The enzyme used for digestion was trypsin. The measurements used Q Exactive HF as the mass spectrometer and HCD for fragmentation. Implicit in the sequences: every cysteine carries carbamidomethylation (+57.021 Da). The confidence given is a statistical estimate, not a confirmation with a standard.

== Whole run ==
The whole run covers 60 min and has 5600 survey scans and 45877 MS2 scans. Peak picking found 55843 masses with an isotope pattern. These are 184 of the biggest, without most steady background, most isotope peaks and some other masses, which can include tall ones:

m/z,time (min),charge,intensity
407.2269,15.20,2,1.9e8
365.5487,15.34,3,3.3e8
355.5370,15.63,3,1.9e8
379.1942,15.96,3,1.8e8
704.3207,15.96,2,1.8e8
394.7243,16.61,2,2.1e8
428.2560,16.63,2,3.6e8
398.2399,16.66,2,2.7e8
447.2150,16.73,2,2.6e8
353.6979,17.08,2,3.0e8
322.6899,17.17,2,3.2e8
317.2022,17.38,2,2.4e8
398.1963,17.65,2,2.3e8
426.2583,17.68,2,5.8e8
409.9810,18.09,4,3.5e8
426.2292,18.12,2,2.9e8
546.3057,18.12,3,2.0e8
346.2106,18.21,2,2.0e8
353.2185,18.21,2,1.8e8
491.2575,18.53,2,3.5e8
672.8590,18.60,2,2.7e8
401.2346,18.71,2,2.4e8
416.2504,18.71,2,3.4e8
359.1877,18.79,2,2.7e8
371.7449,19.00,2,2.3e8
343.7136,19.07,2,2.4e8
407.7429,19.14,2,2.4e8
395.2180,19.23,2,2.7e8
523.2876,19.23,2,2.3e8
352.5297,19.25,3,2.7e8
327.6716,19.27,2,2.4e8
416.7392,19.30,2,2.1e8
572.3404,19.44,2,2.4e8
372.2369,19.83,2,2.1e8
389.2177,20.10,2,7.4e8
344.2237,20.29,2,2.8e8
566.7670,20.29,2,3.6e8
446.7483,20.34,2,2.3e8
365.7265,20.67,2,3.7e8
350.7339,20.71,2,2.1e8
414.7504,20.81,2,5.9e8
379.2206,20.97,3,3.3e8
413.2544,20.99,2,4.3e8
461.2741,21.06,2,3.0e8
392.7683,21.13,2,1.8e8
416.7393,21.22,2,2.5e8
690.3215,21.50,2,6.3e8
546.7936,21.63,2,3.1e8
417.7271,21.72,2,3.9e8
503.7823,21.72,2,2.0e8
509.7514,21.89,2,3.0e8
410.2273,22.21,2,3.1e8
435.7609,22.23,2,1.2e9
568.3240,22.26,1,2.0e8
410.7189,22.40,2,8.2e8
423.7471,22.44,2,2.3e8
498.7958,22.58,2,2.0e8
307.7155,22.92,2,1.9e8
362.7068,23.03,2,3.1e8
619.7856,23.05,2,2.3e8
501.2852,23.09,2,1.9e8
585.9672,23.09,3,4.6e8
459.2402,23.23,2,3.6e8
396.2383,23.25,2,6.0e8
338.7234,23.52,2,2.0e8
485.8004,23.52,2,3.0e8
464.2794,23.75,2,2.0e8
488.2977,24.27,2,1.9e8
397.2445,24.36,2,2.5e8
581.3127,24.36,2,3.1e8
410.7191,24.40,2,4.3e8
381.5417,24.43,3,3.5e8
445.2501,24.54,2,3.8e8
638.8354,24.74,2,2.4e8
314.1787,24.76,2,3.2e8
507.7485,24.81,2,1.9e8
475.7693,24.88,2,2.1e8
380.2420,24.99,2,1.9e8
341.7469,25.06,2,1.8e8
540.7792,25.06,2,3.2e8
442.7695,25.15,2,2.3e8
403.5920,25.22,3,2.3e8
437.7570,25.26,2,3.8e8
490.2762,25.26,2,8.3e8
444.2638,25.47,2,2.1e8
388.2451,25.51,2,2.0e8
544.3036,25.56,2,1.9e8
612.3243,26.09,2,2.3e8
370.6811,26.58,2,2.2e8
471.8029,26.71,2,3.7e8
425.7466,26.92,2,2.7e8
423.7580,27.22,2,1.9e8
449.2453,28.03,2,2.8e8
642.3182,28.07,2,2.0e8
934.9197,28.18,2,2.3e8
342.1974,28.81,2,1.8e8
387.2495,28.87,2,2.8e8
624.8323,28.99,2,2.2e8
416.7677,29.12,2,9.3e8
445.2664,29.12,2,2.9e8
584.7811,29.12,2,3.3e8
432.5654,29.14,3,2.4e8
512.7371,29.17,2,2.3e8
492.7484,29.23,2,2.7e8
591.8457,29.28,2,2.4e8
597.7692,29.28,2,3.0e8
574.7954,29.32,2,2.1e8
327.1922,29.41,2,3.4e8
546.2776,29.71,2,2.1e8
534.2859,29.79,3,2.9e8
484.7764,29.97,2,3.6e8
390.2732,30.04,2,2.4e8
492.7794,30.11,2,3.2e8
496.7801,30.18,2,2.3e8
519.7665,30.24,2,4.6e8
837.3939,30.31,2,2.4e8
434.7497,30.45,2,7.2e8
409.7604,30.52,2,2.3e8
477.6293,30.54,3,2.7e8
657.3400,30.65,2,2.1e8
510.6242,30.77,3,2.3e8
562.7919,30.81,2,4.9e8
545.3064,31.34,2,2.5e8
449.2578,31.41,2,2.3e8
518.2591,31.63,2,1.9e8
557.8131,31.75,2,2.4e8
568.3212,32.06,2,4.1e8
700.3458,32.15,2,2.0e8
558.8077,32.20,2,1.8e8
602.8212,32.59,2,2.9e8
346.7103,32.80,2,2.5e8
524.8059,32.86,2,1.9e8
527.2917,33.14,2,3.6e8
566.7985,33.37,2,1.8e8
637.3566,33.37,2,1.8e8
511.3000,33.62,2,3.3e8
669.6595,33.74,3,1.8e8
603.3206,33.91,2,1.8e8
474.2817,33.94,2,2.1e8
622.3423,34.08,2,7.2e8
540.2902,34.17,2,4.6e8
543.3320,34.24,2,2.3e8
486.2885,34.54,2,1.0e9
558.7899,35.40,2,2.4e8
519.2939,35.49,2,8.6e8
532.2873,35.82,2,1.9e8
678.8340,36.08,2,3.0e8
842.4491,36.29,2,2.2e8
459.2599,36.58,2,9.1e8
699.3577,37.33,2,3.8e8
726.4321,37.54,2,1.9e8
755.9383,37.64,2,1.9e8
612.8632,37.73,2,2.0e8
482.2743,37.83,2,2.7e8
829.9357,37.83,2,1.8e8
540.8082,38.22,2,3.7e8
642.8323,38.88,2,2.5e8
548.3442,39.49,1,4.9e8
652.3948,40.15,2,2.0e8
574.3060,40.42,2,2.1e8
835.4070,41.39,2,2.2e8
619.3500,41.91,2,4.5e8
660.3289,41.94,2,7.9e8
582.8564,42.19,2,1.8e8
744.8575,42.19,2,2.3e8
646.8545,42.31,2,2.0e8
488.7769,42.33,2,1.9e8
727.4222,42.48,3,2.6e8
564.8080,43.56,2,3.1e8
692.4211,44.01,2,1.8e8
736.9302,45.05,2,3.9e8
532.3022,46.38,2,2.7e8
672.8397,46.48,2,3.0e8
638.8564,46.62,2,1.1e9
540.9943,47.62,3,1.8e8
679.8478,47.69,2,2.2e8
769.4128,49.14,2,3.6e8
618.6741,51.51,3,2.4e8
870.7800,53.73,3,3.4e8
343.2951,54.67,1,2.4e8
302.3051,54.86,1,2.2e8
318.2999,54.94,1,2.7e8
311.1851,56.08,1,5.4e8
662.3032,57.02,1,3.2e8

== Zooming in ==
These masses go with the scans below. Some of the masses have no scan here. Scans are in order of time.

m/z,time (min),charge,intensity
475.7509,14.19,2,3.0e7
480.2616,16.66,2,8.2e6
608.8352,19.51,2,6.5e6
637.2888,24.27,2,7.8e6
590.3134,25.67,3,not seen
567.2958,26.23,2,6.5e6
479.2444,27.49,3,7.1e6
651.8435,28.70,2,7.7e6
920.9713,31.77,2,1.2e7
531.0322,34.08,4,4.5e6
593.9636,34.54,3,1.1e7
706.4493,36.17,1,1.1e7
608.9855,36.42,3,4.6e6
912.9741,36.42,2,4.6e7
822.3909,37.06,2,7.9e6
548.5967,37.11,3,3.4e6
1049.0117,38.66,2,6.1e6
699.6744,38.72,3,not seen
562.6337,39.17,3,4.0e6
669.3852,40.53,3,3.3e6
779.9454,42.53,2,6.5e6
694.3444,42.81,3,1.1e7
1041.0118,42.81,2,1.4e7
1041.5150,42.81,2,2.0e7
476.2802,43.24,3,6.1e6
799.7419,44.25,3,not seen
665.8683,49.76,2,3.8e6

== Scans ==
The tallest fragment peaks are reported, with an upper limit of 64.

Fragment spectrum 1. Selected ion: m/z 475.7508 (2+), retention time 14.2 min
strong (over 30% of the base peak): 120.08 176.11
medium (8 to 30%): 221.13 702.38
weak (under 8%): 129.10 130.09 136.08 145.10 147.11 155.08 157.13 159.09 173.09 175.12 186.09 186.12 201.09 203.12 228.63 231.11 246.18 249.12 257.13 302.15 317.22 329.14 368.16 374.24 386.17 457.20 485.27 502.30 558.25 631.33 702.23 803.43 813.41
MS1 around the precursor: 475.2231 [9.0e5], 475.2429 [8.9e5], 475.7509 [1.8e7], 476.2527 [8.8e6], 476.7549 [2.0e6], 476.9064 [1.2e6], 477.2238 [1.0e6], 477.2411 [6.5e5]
Matched peaks:
| m/z | ion |
|---|---|
| 147.11 | y1 +K |
| 246.18 | y2 +V |
| 317.22 | y3 +A |
| 374.24 | y4 +G |
| 502.30 | y5 +Q |
| 631.33 | y6 +E |
| 702.38 | y7 +A |
| 803.43 | y8 +T |
| 249.12 | b2 +FT |
| 129.10 | y1-18 |
| 130.09 | y1-17 |
| 485.27 | y5-17 |
| 231.11 | b2-18 |
| 302.15 | b3-18 |
| 221.13 | a2 |
| 145.10 | TA-28 internal |
| 155.08 | TA-18 internal |
| 173.09 | TA internal |
| 201.09 | AE internal |
| 257.13 | QGA internal |
| 329.14 | AEQ internal |
| 386.17 | AEQG internal |
| 120.08 | imm. F |
Top hit: FTAEQGAVK (0.99)

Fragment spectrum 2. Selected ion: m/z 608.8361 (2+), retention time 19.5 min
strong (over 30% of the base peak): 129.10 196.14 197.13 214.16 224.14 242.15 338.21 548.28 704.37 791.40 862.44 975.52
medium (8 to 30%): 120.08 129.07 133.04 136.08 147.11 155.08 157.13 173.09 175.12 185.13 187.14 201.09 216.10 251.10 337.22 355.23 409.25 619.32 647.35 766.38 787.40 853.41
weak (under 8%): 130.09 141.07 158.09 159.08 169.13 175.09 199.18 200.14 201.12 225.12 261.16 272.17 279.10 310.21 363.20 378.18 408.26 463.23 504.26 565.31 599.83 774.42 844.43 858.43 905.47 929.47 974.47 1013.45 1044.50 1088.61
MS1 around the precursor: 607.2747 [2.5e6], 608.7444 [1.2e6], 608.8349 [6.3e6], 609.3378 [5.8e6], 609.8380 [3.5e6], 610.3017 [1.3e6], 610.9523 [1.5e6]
Matched peaks:
| m/z | ion |
|---|---|
| 175.12 | y1 +R |
| 363.20 | y3 +TS |
| 548.28 | y5 +GQ |
| 647.35 | y6 +V |
| 704.37 | y7 +G |
| 791.40 | y8 +S |
| 862.44 | y9 +A |
| 975.52 | y10 +L |
| 1088.61 | y11 +L |
| 242.15 | b2 +QL |
| 355.23 | b3 +L |
| 158.09 | y1-17 |
| 844.43 | y9-18 |
| 224.14 | b2-18 |
| 225.12 | b2-17 |
| 337.22 | b3-18 |
| 338.21 | b3-17 |
| 408.26 | b4-18 |
| 409.25 | b4-17 |
| 214.16 | a2 |
| 599.83 | parent-18^2 |
| 141.07 | AS-18 internal |
| 157.13 | LA-28 internal |
| 159.08 | AS internal |
| 185.13 | LA internal |
| 216.10 | ASG internal |
Top hit: QLLASGVGQTSR (0.99)

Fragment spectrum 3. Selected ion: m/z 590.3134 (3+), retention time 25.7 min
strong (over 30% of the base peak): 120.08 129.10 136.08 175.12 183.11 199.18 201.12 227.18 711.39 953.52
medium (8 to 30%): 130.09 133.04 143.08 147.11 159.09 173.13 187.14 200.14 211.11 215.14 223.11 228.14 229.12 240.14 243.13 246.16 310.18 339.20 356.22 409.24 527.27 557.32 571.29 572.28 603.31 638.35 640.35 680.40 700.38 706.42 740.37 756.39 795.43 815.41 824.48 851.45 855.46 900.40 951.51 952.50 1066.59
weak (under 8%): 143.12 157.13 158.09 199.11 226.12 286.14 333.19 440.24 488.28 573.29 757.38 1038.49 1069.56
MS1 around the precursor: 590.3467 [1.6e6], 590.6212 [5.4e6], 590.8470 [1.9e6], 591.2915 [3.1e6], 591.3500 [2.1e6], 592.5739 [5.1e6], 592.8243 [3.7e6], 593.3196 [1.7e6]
Matched peaks:
| m/z | ion |
|---|---|
| 175.12 | y1 +R |
| 572.28 | y4 +YFS |
| 700.38 | y5 +K |
| 815.41 | y6 +D |
| 227.18 | b2 +II |
| 356.22 | b3 +E |
| 756.39 | b6 +RDE |
| 855.46 | b7 +V |
| 1069.56 | b9 +VD |
| 158.09 | y1-17 |
| 199.18 | a2 |
| 120.08 | imm. F |
| 136.08 | imm. Y |
Top hit: IIERDEVVDKYFSR (0.99)
Likely interfering peptide: KQELEEICHDLEAR, 3+, precursor 590.62. Ions: y2 246.16, y4 488.28, y5 603.31, y6 740.37, b6 757.38, y7 900.40

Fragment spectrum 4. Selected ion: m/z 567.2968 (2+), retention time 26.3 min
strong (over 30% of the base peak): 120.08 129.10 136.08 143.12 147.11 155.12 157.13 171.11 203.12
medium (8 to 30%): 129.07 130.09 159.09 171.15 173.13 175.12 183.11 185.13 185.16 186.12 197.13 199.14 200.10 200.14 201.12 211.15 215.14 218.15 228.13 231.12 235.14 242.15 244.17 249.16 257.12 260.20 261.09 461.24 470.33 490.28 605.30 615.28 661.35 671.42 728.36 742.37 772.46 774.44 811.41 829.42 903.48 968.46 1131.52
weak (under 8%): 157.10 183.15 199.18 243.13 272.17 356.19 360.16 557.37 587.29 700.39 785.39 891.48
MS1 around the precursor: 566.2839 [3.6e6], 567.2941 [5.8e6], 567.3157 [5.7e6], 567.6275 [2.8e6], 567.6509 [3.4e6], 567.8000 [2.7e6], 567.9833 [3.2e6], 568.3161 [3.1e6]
Matched peaks:
| m/z | ion |
|---|---|
| 147.11 | y1 +K |
| 218.15 | y2 +A |
| 461.24 | y4 +DQ |
| 661.35 | y6 +SL |
| 774.44 | y7 +I |
| 903.48 | y8 +E |
| 231.12 | b2 +VM |
| 360.16 | b3 +E |
| 129.10 | y1-18 |
| 130.09 | y1-17 |
| 200.14 | y2-18 |
| 201.12 | y2-17 |
| 203.12 | a2 |
Top hit: VMEISLDQAK (0.99)

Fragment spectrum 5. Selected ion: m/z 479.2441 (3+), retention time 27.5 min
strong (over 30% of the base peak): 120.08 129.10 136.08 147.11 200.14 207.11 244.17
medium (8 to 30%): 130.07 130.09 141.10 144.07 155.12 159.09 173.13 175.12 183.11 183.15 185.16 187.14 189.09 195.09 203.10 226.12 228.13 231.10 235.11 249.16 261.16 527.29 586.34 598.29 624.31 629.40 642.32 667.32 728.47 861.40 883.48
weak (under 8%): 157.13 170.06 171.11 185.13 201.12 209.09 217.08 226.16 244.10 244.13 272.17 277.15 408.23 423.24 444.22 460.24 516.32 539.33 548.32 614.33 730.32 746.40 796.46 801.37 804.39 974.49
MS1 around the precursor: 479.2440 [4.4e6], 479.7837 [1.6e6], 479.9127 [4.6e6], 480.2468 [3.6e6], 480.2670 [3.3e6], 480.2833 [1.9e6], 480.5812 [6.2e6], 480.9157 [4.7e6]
Matched peaks:
| m/z | ion |
|---|---|
| 147.11 | y1 +K |
| 261.16 | y2 +N |
| 408.23 | y3 +F |
| 667.32 | y6 +GMA |
| 804.39 | y7 +H |
| 861.40 | y8 +G |
| 974.49 | y9 +L |
| 228.13 | b2 +NI |
| 129.10 | y1-18 |
| 130.09 | y1-17 |
| 244.13 | y2-17 |
| 444.22 | b4-18 |
| 614.33 | b6-18 |
| 200.14 | a2 |
| 120.08 | imm. F |
| 136.08 | imm. Y |
Top hit: NIAYLGHGMAFNK (0.98)

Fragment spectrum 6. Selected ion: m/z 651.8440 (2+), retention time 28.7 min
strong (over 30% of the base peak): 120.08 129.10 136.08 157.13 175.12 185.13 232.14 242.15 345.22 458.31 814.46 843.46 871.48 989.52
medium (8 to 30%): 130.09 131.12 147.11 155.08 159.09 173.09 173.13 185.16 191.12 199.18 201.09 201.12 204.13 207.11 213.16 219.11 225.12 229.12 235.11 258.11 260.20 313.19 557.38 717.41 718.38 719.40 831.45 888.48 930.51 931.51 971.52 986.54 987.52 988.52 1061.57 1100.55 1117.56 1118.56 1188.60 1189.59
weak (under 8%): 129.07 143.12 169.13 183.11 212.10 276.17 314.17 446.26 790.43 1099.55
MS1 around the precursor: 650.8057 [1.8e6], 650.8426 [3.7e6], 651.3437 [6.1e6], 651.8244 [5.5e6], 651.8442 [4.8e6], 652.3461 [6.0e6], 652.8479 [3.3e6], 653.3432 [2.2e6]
Matched peaks:
| m/z | ion |
|---|---|
| 175.12 | y1 +R |
| 232.14 | y2 +G |
| 345.22 | y3 +L |
| 458.31 | y4 +I |
| 557.38 | y5 +V |
| 717.41 | y6 +C |
| 814.46 | y7 +P |
| 871.48 | y8 +G |
| 185.13 | b2 +LA |
| 314.17 | b3 +E |
| 157.13 | a2 |
Top hit: LAEDGPCVILGR with an M+3 precursor (0.99)

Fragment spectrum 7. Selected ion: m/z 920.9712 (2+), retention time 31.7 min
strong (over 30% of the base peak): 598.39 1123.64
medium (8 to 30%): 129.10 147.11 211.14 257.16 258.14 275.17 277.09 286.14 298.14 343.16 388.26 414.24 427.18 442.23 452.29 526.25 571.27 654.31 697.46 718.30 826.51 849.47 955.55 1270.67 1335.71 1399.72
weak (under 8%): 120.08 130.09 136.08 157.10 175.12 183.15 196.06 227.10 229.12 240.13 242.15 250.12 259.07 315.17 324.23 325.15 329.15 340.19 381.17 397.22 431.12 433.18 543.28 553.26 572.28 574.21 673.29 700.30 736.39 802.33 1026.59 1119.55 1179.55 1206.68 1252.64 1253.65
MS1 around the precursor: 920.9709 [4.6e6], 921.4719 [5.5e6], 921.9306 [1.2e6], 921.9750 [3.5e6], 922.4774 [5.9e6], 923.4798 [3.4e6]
Matched peaks:
| m/z | ion |
|---|---|
| 147.11 | y1 +K |
| 275.17 | y2 +Q |
| 388.26 | y3 +I |
| 598.39 | y5 +PL |
| 697.46 | y6 +V |
| 826.51 | y7 +E |
| 955.55 | y8 +E |
| 1026.59 | y9 +A |
| 1123.64 | y10 +P |
| 1270.67 | y11 +M(+15.99) |
| 1399.72 | y12 +E |
| 286.14 | b3 +GDL |
| 343.16 | b4 +G |
| 442.23 | b5 +V |
| 571.27 | b6 +E |
| 718.30 | b7 +M(+15.99) |
| 129.10 | y1-18 |
| 130.09 | y1-17 |
| 257.16 | y2-18 |
| 1206.68 | y11-64 |
| 1253.65 | y11-17 |
| 1335.71 | y12-64 |
| 325.15 | b4-18 |
| 553.26 | b6-18 |
| 654.31 | b7-64 |
| 700.30 | b7-18 |
| 1179.55 | b12-64 |
| 258.14 | a3 |
| 315.17 | a4 |
| 414.24 | a5 |
| 543.28 | a6 |
| 157.10 | GV internal |
| 183.15 | PL-28 internal |
| 211.14 | PL internal |
| 229.12 | DL internal |
| 242.15 | IQ internal |
| 259.07 | EM(+15.99)-18 internal |
| 277.09 | EM(+15.99) internal |
| 298.14 | PAE internal |
| 324.23 | PLI internal |
| 427.18 | PAEE internal |
| 433.18 | GVEM(+15.99) internal |
| 452.29 | PLIQ internal |
| 526.25 | PAEEV internal |
Top hit: GDLGVEM(+15.99)PAEEVPLIQK (0.99)

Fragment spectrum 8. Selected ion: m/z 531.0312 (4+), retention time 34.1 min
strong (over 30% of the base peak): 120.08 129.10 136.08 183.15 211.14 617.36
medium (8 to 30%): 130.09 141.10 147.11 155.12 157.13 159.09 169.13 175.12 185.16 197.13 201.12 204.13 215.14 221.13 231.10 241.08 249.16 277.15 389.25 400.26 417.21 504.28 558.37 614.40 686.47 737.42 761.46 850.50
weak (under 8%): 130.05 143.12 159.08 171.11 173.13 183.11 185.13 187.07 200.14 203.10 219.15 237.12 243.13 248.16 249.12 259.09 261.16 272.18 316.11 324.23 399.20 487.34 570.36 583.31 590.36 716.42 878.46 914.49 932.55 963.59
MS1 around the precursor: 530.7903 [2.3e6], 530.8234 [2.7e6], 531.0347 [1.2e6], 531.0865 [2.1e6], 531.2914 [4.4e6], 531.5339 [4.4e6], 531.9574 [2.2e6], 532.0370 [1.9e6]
Matched peaks:
| m/z | ion |
|---|---|
| 147.11 | y1 +K |
| 487.34 | y4 +ALR |
| 558.37 | y5 +A |
| 686.47 | y6 +K |
| 277.15 | b2 +YL |
| 129.10 | y1-18 |
| 130.09 | y1-17 |
| 200.14 | y3-17^2 |
| 249.16 | a2 |
| 316.11 | EGE internal |
| 136.08 | imm. Y |
Top hit: YLEGEELTEEEIKAALRK (0.45) or YLEGEELTEEEIKAAIRK (0.45)

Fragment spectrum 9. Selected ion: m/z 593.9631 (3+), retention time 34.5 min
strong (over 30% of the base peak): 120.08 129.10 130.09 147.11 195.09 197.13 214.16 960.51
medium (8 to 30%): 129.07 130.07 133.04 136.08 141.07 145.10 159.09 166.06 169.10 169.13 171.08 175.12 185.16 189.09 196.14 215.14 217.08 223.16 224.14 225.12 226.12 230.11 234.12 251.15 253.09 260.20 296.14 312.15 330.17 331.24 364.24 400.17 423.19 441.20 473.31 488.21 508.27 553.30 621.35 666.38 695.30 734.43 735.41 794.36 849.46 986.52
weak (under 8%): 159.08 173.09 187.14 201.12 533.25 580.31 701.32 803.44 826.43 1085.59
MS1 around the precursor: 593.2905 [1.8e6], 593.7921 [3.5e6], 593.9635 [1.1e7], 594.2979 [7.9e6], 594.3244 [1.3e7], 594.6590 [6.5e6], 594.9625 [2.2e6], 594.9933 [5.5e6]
Matched peaks:
| m/z | ion |
|---|---|
| 175.12 | y1 +R |
| 508.27 | y3 +FW |
| 621.35 | y4 +I |
| 734.43 | y5 +L |
| 849.46 | y6 +D |
| 986.52 | y7 +H |
| 1085.59 | y8 +V |
| 195.09 | b2 +HG |
| 296.14 | b3 +T |
| 695.30 | b7 |
| 794.36 | b8 +V |
| 400.17 | PACA internal |
| 120.08 | imm. F |
| 133.04 | imm. C(cam) |
| 159.09 | imm. W |
Top hit: HGTPACAVHDLIFWR (0.99)

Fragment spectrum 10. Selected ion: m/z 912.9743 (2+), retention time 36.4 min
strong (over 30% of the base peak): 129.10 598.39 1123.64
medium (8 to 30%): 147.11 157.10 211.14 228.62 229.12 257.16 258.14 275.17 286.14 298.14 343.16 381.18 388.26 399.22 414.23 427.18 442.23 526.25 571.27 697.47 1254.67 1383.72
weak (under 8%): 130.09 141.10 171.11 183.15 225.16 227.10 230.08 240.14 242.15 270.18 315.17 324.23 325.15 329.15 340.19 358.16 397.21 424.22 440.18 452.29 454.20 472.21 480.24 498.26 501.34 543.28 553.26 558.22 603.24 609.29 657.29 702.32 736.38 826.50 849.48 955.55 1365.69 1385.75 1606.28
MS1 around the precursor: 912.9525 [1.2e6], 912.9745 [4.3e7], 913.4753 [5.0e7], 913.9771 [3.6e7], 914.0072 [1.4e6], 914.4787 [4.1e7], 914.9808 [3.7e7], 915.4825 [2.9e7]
Compared with scan 7, this peptide measures about 15.99 Da lighter. Shared peaks include scan 7's y1, y2, y3, y5, y6, y7, y8 and y10. Shifted by that mass: that scan's b7 to 702.32, y11 to 1254.67, y12 to 1383.72.
Matched peaks:
| m/z | ion |
|---|---|
| 147.11 | y1 +K |
| 275.17 | y2 +Q |
| 388.26 | y3 +I |
| 501.34 | y4 +L |
| 598.39 | y5 +P |
| 697.47 | y6 +V |
| 826.50 | y7 +E |
| 955.55 | y8 +E |
| 1123.64 | y10 +PA |
| 1254.67 | y11 +M |
| 1383.72 | y12 +E |
| 286.14 | b3 +GDL |
| 343.16 | b4 +G |
| 442.23 | b5 +V |
| 571.27 | b6 +E |
| 702.32 | b7 +M |
| 129.10 | y1-18 |
| 130.09 | y1-17 |
| 257.16 | y2-18 |
| 325.15 | b4-18 |
| 424.22 | b5-18 |
| 553.26 | b6-18 |
| 258.14 | a3 |
| 315.17 | a4 |
| 414.23 | a5 |
| 543.28 | a6 |
| 157.10 | GV internal |
| 171.11 | LG internal |
| 183.15 | PL-28 internal |
| 211.14 | PL internal |
| 229.12 | DL internal |
| 242.15 | IQ internal |
| 270.18 | LGV internal |
| 298.14 | PAE internal |
| 324.23 | PLI internal |
| 358.16 | EEV internal |
| 399.22 | LGVE internal |
| 427.18 | PAEE internal |
| 452.29 | PLIQ internal |
| 526.25 | PAEEV internal |
Top hit: GDLGVEMPAEEVPLIQK (0.99)

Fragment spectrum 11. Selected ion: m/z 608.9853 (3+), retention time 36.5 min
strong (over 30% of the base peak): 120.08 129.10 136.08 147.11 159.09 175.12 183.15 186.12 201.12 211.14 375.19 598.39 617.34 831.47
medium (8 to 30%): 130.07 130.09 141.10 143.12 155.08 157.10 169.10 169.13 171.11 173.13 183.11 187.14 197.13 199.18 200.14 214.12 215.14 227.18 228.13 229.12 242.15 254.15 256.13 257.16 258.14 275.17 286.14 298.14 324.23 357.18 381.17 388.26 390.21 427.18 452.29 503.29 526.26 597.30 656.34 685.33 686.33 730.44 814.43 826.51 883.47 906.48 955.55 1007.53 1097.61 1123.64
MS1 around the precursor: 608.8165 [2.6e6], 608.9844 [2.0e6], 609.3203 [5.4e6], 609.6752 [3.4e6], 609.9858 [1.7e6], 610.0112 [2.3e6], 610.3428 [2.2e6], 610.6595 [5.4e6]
Same neutral mass as scan 10, in a different charge state and at about the same time. The peaks in common include scan 10's b3, y1, y2, y3, y5, y7, y8 and y10.
Matched peaks:
| m/z | ion |
|---|---|
| 147.11 | y1 +K |
| 275.17 | y2 +Q |
| 388.26 | y3 +I |
| 598.39 | y5 +PL |
| 826.51 | y7 +EV |
| 955.55 | y8 +E |
| 1123.64 | y10 +PA |
| 286.14 | b3 +GDL |
| 129.10 | y1-18 |
| 130.09 | y1-17 |
| 257.16 | y2-18 |
| 258.14 | a3 |
Top hit: GDLGVEMPAEEVPLIQK (0.99)

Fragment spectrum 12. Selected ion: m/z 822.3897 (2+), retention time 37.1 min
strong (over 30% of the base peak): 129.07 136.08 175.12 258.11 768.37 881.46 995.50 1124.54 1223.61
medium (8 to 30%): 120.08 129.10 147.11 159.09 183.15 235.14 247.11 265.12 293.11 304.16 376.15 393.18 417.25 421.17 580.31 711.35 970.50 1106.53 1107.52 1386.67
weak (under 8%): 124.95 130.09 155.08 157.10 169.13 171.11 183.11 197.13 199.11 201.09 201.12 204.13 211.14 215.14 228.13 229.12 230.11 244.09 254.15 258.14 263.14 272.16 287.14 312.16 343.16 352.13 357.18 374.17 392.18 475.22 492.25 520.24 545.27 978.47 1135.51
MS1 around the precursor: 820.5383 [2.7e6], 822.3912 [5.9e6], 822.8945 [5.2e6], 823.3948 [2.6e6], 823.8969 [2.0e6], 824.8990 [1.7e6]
Matched peaks:
| m/z | ion |
|---|---|
| 175.12 | y1 +R |
| 304.16 | y2 +E |
| 417.25 | y3 +L |
| 580.31 | y4 +Y |
| 711.35 | y5 +M |
| 768.37 | y6 +G |
| 881.46 | y7 +L |
| 995.50 | y8 +N |
| 1124.54 | y9 +E |
| 1223.61 | y10 +V |
| 1386.67 | y11 +Y |
| 129.07 | b2 +GA |
| 258.11 | b3 +E |
| 421.17 | b4 +Y |
| 520.24 | b5 +V |
| 287.14 | y2-17 |
| 978.47 | y8-17 |
| 1106.53 | y9-18 |
| 1107.52 | y9-17 |
| 230.11 | a3 |
| 393.18 | a4 |
| 492.25 | a5 |
| 171.11 | LG internal |
| 201.09 | AE internal |
| 201.12 | VE-28 internal |
| 228.13 | NL internal |
| 229.12 | VE internal |
| 235.14 | YV-28 internal |
| 244.09 | EN internal |
| 263.14 | YV internal |
| 265.12 | EY-28 internal |
| 293.11 | EY internal |
| 343.16 | VEN internal |
| 352.13 | GMY internal |
| 357.18 | ENL internal |
| 374.17 | EYV-18 internal |
| 392.18 | EYV internal |
| 136.08 | imm. Y |
Top hit: GAEYVENLGMYLER (0.99)

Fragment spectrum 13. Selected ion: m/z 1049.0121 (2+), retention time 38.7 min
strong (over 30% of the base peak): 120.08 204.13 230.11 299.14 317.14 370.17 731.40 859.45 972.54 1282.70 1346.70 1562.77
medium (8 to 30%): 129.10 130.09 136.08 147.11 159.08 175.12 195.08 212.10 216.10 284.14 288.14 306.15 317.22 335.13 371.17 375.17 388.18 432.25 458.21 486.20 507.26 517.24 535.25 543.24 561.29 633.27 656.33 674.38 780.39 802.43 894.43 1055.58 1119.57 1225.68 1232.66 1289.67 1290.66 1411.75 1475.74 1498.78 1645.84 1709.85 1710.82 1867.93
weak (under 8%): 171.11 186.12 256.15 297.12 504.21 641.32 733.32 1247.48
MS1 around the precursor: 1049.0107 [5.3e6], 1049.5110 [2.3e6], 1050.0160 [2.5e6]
Matched peaks:
| m/z | ion |
|---|---|
| 147.11 | y1 +K |
| 204.13 | y2 +G |
| 317.22 | y3 +L |
| 432.25 | y4 +D |
| 561.29 | y5 +E |
| 731.40 | y7 +GL |
| 802.43 | y8 +A |
| 859.45 | y9 +G |
| 972.54 | y10 +I |
| 1119.57 | y11 +M(+15.99) |
| 1232.66 | y12 +L |
| 1289.67 | y13 +G |
| 1346.70 | y14 +G |
| 1475.74 | y15 +E |
| 1562.77 | y16 +S |
| 1709.85 | y17 +F |
| 1867.93 | y19 +SA |
| 230.11 | b2 +TQ |
| 317.14 | b3 +S |
| 388.18 | b4 +A |
| 535.25 | b5 +F |
| 129.10 | y1-18 |
| 130.09 | y1-17 |
| 186.12 | y2-18 |
| 1055.58 | y11-64 |
| 1225.68 | y13-64 |
| 1282.70 | y14-64 |
| 1411.75 | y15-64 |
| 1498.78 | y16-64 |
| 1645.84 | y17-64 |
| 212.10 | b2-18 |
| 299.14 | b3-18 |
| 370.17 | b4-18 |
| 517.24 | b5-18 |
| 733.32 | b7-18 |
| 507.26 | a5 |
| 159.08 | SA internal |
| 171.11 | GL internal |
| 216.10 | QS internal |
| 288.14 | SAF-18 internal |
| 306.15 | SAF internal |
| 375.17 | GGLM(+15.99) internal |
| 120.08 | imm. F |
Top hit: TQSAFSEGGLM(+15.99)IGAGLEDLGK (0.99)

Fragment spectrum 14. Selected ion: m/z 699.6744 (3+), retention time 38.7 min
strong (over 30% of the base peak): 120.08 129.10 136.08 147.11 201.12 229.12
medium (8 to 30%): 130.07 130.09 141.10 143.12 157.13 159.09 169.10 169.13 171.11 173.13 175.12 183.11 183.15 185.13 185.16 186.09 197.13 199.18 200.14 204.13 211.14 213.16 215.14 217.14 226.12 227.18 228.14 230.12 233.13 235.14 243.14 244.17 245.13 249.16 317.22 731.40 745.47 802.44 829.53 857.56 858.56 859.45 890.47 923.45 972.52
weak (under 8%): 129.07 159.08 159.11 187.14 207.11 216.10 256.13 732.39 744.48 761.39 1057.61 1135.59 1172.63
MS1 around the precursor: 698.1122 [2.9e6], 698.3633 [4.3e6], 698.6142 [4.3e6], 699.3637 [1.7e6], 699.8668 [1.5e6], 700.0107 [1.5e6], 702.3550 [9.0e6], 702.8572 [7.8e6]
The same neutral mass as scan 13, in a different charge state and at about the same time. Shared peaks include scan 13's b2, y1, y2, y3, y7, y8, y9 and y10.
Matched peaks:
| m/z | ion |
|---|---|
| 147.11 | y1 +K |
| 204.13 | y2 +G |
| 317.22 | y3 +L |
| 159.11 | y3^2 |
| 731.40 | y7 |
| 802.44 | y8 +A |
| 859.45 | y9 +G |
| 972.52 | y10 +I |
| 230.12 | b2 +TQ |
| 129.10 | y1-18 |
| 130.09 | y1-17 |
| 186.09 | GAG internal |
| 228.14 | GGL internal |
| 120.08 | imm. F |
Top hit: TQSAFSEGGLM(+15.99)IGAGLEDLGK (0.90)

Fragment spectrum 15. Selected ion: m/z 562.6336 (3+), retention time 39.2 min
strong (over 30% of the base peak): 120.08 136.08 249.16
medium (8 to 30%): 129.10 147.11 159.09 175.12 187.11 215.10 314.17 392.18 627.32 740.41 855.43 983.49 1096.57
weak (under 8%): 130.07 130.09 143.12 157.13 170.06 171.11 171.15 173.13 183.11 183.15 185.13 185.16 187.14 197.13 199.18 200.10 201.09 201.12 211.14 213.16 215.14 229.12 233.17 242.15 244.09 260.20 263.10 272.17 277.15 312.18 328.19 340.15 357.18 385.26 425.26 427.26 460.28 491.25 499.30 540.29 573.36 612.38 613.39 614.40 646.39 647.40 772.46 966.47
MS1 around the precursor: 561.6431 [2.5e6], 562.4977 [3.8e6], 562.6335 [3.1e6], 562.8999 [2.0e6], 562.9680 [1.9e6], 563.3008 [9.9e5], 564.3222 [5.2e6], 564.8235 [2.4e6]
Matched peaks:
| m/z | ion |
|---|---|
| 175.12 | y1 +R |
| 312.18 | y2 +H |
| 425.26 | y3 +I |
| 540.29 | y4 +D |
| 627.32 | y5 +S |
| 740.41 | y6 +L |
| 855.43 | y7 +D |
| 983.49 | y8 +Q |
| 1096.57 | y9 +L |
| 277.15 | b2 +YL |
| 392.18 | b3 +D |
| 491.25 | b4 +V |
| 966.47 | y8-17 |
| 249.16 | a2 |
| 173.13 | LS-28 internal |
| 183.11 | LS-18 internal |
| 185.16 | VL-28 internal |
| 187.11 | DV-28 internal |
| 201.12 | LS internal |
| 213.16 | VL internal |
| 215.10 | DV internal |
| 229.12 | LD internal |
| 242.15 | LQ internal |
| 244.09 | QD internal |
| 314.17 | DVV internal |
| 328.19 | LDV internal |
| 357.18 | LQD internal |
| 427.26 | LDVV internal |
| 136.08 | imm. Y |
Top hit: YLDVVLQDLSDIHR (0.99)

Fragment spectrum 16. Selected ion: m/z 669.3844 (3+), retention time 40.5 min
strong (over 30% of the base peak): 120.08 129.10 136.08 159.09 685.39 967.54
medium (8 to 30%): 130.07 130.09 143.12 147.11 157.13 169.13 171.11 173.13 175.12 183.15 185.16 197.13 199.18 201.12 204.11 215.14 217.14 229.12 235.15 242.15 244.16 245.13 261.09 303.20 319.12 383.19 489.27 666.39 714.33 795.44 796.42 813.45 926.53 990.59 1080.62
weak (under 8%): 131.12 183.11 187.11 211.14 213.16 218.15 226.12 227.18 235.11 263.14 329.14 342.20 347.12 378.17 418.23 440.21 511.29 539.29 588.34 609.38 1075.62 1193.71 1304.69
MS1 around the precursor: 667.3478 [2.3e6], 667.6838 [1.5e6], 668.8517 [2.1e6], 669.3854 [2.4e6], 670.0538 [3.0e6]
Matched peaks:
| m/z | ion |
|---|---|
| 147.11 | y1 +K |
| 303.20 | y3 +GV |
| 418.23 | y4 +D |
| 489.27 | y5 +A |
| 588.34 | y6 +V |
| 685.39 | y7 +P |
| 813.45 | y8 +Q |
| 926.53 | y9 +L |
| 609.38 | b6 |
| 666.39 | b7 +G |
| 967.54 | b10 +PFG |
| 1080.62 | b11 +L |
| 1193.71 | b12 +L |
| 129.10 | y1-18 |
| 130.09 | y1-17 |
| 795.44 | y8-18 |
| 796.42 | y8-17 |
| 143.12 | GL-28 internal |
| 169.13 | PV-28 internal |
| 171.11 | GL internal |
| 185.16 | IV-28 internal |
| 197.13 | PV internal |
| 199.18 | LL-28 internal |
| 213.16 | IV internal |
| 217.14 | PF-28 internal |
| 226.12 | QP internal |
| 227.18 | LL internal |
| 242.15 | LQ internal |
| 245.13 | PF internal |
| 383.19 | PVAD internal |
| 440.21 | PVADG internal |
| 539.29 | PVADGV internal |
| 120.08 | imm. F |
Top hit: KGPNIVGPFGLLQPVADGVK (0.99)

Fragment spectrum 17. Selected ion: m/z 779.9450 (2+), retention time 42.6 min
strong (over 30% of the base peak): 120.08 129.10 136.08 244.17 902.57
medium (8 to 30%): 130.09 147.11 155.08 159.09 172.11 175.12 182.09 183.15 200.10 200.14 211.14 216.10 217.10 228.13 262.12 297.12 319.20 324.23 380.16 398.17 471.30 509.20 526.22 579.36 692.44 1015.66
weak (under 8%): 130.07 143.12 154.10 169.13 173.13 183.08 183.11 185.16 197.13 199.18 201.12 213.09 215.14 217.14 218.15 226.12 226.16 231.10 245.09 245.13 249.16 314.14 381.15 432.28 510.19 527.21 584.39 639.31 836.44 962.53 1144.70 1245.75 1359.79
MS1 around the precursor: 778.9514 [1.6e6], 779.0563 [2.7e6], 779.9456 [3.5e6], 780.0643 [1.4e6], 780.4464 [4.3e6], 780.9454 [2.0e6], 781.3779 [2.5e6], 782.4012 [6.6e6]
Matched peaks:
| m/z | ion |
|---|---|
| 147.11 | y1 +K |
| 218.15 | y2 +A |
| 319.20 | y3 +T |
| 432.28 | y4 +L |
| 579.36 | y5 +F |
| 692.44 | y6 +I |
| 902.57 | y8 +PI |
| 1015.66 | y9 +I |
| 1144.70 | y10 +E |
| 1245.75 | y11 +T |
| 1359.79 | y12 +N |
| 200.10 | b2 +QA |
| 314.14 | b3 +N |
| 129.10 | y1-18 |
| 130.09 | y1-17 |
| 200.14 | y2-18 |
| 201.12 | y2-17 |
| 182.09 | b2-18 |
| 183.08 | b2-17 |
| 297.12 | b3-17 |
| 398.17 | b4-17 |
| 526.22 | b5-18 |
| 527.21 | b5-17 |
| 639.31 | b6-18 |
| 962.53 | b9-18 |
| 172.11 | a2 |
| 183.15 | IP-28 internal |
| 197.13 | LT-18 internal |
| 211.14 | IP internal |
| 213.09 | TE-18 internal |
| 215.14 | LT internal |
| 216.10 | NT internal |
| 231.10 | TE internal |
| 324.23 | IPI internal |
| 471.30 | PIIF internal |
| 584.39 | PIIFL internal |
| 120.08 | imm. F |
Top hit: QANTEIPIIFLTAK (0.75)

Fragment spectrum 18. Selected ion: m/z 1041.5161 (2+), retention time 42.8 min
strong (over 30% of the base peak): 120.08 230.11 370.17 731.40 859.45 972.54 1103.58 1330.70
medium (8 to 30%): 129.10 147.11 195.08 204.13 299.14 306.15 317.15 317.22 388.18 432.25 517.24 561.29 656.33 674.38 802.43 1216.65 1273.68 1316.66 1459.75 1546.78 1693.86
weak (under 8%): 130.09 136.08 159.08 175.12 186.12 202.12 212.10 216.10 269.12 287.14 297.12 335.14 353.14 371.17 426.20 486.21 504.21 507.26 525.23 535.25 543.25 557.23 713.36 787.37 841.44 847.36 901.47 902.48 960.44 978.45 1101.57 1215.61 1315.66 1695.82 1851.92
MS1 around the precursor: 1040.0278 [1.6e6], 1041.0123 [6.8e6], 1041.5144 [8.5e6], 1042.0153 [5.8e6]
Matched peaks:
| m/z | ion |
|---|---|
| 147.11 | y1 +K |
| 204.13 | y2 +G |
| 317.22 | y3 +L |
| 432.25 | y4 +D |
| 561.29 | y5 +E |
| 674.38 | y6 +L |
| 731.40 | y7 +G |
| 802.43 | y8 +A |
| 859.45 | y9 +G |
| 972.54 | y10 +I |
| 1103.58 | y11 +M |
| 1216.65 | y12 +L |
| 1273.68 | y13 +G |
| 1330.70 | y14 +G |
| 1459.75 | y15 +E |
| 1546.78 | y16 +S |
| 1693.86 | y17 +F |
| 1851.92 | y19 +SA |
| 230.11 | b2 +TQ |
| 317.15 | b3 +S |
| 388.18 | b4 +A |
| 535.25 | b5 +F |
| 978.45 | b10 |
| 129.10 | y1-18 |
| 130.09 | y1-17 |
| 186.12 | y2-18 |
| 841.44 | y9-18 |
| 212.10 | b2-18 |
| 299.14 | b3-18 |
| 370.17 | b4-18 |
| 517.24 | b5-18 |
| 847.36 | b9-18 |
| 960.44 | b10-18 |
| 202.12 | a2 |
| 507.26 | a5 |
| 159.08 | SA internal |
| 216.10 | QS internal |
| 269.12 | QSA-18 internal |
| 287.14 | QSA internal |
| 306.15 | SAF internal |
| 120.08 | imm. F |
Top hit: TQSAFSEGGLMIGAGLEDLGK with an M+1 precursor (0.99)

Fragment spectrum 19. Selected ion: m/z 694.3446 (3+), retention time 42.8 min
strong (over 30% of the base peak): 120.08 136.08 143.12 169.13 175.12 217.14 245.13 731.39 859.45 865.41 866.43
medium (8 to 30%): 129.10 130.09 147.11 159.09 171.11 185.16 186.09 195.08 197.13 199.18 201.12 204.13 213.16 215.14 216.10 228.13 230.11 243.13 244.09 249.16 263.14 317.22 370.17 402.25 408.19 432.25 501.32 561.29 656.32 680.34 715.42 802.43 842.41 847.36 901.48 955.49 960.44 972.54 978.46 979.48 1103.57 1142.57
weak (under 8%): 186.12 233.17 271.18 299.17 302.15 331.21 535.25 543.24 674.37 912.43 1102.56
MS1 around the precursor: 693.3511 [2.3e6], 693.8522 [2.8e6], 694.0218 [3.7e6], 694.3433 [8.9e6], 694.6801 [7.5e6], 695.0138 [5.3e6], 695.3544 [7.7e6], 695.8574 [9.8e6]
Compared with scan 14, the neutral mass is about 15.99 Da lighter. The peaks in common include that scan's b2, y1, y2, y3, y7, y8, y9 and y10.
Matched peaks:
| m/z | ion |
|---|---|
| 147.11 | y1 +K |
| 204.13 | y2 +G |
| 317.22 | y3 +L |
| 432.25 | y4 +D |
| 561.29 | y5 +E |
| 674.37 | y6 +L |
| 731.39 | y7 +G |
| 802.43 | y8 +A |
| 859.45 | y9 +G |
| 972.54 | y10 +I |
| 1103.57 | y11 +M |
| 230.11 | b2 +TQ |
| 535.25 | b5 +SAF |
| 978.46 | b10 |
| 129.10 | y1-18 |
| 130.09 | y1-17 |
| 186.12 | y2-18 |
| 370.17 | b4-18 |
| 847.36 | b9-18 |
| 960.44 | b10-18 |
| 186.09 | GAG internal |
| 228.13 | GGL internal |
| 244.09 | EGG internal |
| 299.17 | IGAG internal |
| 302.15 | GLM internal |
| 120.08 | imm. F |
Top hit: TQSAFSEGGLMIGAGLEDLGK (0.99)

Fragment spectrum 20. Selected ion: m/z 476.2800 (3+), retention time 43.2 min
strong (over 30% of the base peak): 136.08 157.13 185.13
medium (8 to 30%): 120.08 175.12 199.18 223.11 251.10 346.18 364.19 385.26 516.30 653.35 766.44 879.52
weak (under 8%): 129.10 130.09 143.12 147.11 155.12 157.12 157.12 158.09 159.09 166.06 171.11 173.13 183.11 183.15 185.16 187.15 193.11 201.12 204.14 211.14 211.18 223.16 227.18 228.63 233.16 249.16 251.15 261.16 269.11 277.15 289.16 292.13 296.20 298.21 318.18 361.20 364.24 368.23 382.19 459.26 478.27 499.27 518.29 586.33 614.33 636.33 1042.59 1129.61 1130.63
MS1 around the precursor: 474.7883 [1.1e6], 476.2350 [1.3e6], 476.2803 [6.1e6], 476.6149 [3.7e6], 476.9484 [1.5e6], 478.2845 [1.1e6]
Matched peaks:
| m/z | ion |
|---|---|
| 175.12 | y1 +R |
| 385.26 | y3 +PL |
| 516.30 | y4 +M |
| 653.35 | y5 +H |
| 766.44 | y6 +L |
| 879.52 | y7 +I |
| 1129.61 | y9 +SY |
| 185.13 | b2 +AL |
| 298.21 | b3 +L |
| 158.09 | y1-17 |
| 368.23 | y3-17 |
| 499.27 | y4-17 |
| 636.33 | y5-17 |
| 157.13 | a2 |
| 173.13 | LS-28 internal |
| 183.11 | LS-18 internal |
| 183.15 | PL-28 internal |
| 199.18 | LL-28 internal |
| 201.12 | LS internal |
| 211.14 | PL internal |
| 223.11 | SY-28 internal |
| 223.16 | LH-28 internal |
| 227.18 | LL internal |
| 249.16 | YI-28 internal |
| 251.10 | SY internal |
| 251.15 | LH internal |
| 269.11 | HM internal |
| 277.15 | YI internal |
| 346.18 | LSY-18 internal |
| 364.19 | LSY internal |
| 364.24 | ILH internal |
| 382.19 | LHM internal |
| 136.08 | imm. Y |
Top hit: ALLSYILHMPLR (0.99)

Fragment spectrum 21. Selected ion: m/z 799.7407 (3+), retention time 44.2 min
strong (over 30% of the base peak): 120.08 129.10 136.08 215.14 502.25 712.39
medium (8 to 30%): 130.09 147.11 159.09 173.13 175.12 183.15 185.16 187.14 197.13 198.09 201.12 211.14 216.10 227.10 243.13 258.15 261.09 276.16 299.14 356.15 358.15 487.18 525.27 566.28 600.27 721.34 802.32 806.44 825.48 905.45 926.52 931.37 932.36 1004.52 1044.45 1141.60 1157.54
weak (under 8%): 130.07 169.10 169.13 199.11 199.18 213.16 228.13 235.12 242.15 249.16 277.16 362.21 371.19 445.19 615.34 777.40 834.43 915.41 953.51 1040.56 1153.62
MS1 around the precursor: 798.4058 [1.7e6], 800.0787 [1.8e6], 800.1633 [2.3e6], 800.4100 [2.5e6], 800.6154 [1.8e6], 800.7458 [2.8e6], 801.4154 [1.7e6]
Matched peaks:
| m/z | ion |
|---|---|
| 147.11 | y1 +K |
| 276.16 | y2 +E |
| 502.25 | y4 +PE |
| 615.34 | y5 +L |
| 712.39 | y6 +P |
| 825.48 | y7 +I |
| 926.52 | y8 +T |
| 1040.56 | y9 +N |
| 1141.60 | y10 +T |
| 243.13 | b2 +IE |
| 445.19 | b4 +DS |
| 802.32 | b7 +PME |
| 931.37 | b8 +E |
| 1044.45 | b9 +L |
| 1157.54 | b10 +I |
| 129.10 | y1-18 |
| 130.09 | y1-17 |
| 258.15 | y2-18 |
| 130.07 | y2-17^2 |
| 215.14 | a2 |
| 173.13 | VT-28 internal |
| 183.15 | IP-28 internal |
| 185.16 | IV-28 internal |
| 198.09 | TN-18 internal |
| 199.11 | PE-28 internal |
| 201.12 | VT internal |
| 211.14 | IP internal |
| 213.16 | IV internal |
| 216.10 | TN internal |
| 227.10 | PE internal |
| 261.09 | ME internal |
| 356.15 | PEE internal |
| 487.18 | PMEE internal |
| 566.28 | PLPEE internal |
| 600.27 | PMEEL internal |
Top hit: IEDSPMEELIVTNTIPLPEEK (0.99)

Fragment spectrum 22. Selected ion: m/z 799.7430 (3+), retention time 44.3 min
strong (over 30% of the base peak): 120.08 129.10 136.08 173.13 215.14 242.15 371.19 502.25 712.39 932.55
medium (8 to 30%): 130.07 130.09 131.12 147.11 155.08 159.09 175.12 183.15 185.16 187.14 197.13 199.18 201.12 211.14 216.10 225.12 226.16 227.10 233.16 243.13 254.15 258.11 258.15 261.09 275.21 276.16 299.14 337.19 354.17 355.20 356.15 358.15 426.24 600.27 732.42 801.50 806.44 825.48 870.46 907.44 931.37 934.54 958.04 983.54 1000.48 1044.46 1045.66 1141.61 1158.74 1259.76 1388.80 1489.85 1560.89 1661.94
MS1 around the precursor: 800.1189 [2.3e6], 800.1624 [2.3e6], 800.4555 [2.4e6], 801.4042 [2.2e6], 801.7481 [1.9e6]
The same precursor as scan 21 and at about the same time. Shared peaks include scan 21's b8, b9, y1, y2, y4, y6, y7 and y10.
Matched peaks:
| m/z | ion |
|---|---|
| 147.11 | y1 +K |
| 276.16 | y2 +E |
| 502.25 | y4 +PE |
| 712.39 | y6 +PL |
| 825.48 | y7 +I |
| 1141.61 | y10 +TNT |
| 243.13 | b2 +IE |
| 931.37 | b8 |
| 1044.46 | b9 +L |
| 129.10 | y1-18 |
| 130.09 | y1-17 |
| 258.15 | y2-18 |
| 225.12 | b2-18 |
| 215.14 | a2 |
| 356.15 | PEE internal |
| 426.24 | NTIP internal |
| 600.27 | PMEEL internal |
Top hit: IEDSPMEELIVTNTIPLPEEK (0.90)

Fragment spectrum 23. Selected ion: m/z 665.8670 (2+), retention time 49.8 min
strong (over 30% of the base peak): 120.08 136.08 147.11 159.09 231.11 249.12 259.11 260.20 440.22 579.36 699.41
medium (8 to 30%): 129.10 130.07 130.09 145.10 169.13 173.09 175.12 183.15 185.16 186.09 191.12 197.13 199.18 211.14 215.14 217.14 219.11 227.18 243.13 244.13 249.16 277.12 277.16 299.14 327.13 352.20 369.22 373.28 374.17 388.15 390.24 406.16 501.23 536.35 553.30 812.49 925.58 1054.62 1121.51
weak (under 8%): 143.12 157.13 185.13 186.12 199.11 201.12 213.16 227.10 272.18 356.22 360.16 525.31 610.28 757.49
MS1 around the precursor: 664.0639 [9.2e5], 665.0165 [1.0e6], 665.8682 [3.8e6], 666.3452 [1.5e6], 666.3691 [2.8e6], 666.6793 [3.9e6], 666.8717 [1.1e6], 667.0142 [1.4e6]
Matched peaks:
| m/z | ion |
|---|---|
| 147.11 | y1 +K |
| 260.20 | y2 +L |
| 373.28 | y3 +L |
| 536.35 | y4 +Y |
| 699.41 | y5 +Y |
| 812.49 | y6 +L |
| 925.58 | y7 +L |
| 1054.62 | y8 +E |
| 277.12 | b2 +EF |
| 406.16 | b3 +E |
| 129.10 | y1-18 |
| 130.09 | y1-17 |
| 259.11 | b2-18 |
| 388.15 | b3-18 |
| 501.23 | b4-18 |
| 249.12 | a2 |
| 199.18 | LL-28 internal |
| 215.14 | EL-28 internal |
| 227.18 | LL internal |
| 243.13 | EL internal |
| 249.16 | LY-28 internal |
| 277.16 | LY internal |
| 299.14 | YY-28 internal |
| 327.13 | YY internal |
| 356.22 | ELL internal |
| 440.22 | LYY internal |
| 553.30 | LLYY internal |
| 120.08 | imm. F |
| 136.08 | imm. Y |
Top hit: EFELLYYLLK (0.99)

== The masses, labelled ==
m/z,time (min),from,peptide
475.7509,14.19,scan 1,FTAEQGAVK
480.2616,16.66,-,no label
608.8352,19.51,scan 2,QLLASGVGQTSR
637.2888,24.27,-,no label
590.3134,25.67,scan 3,IIERDEVVDKYFSR
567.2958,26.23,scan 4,VMEISLDQAK
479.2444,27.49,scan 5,NIAYLGHGMAFNK
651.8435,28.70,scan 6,LAEDGPCVILGR with an M+3 precursor
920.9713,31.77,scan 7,GDLGVEM(+15.99)PAEEVPLIQK
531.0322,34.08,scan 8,YLEGEELTEEEIKAALRK (I or L uncertain)
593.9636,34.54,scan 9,HGTPACAVHDLIFWR
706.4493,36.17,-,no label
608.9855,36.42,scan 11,GDLGVEMPAEEVPLIQK
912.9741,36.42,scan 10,GDLGVEMPAEEVPLIQK
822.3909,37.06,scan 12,GAEYVENLGMYLER
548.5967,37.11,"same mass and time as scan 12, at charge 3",GAEYVENLGMYLER
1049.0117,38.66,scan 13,TQSAFSEGGLM(+15.99)IGAGLEDLGK
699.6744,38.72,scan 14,TQSAFSEGGLM(+15.99)IGAGLEDLGK
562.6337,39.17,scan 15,YLDVVLQDLSDIHR
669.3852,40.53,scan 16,KGPNIVGPFGLLQPVADGVK
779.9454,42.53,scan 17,QANTEIPIIFLTAK (uncertain)
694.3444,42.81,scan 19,TQSAFSEGGLMIGAGLEDLGK
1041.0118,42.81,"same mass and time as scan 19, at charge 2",TQSAFSEGGLMIGAGLEDLGK
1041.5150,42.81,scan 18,TQSAFSEGGLMIGAGLEDLGK with an M+1 precursor
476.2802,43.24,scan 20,ALLSYILHMPLR
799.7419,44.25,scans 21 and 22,IEDSPMEELIVTNTIPLPEEK
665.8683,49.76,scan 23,EFELLYYLLK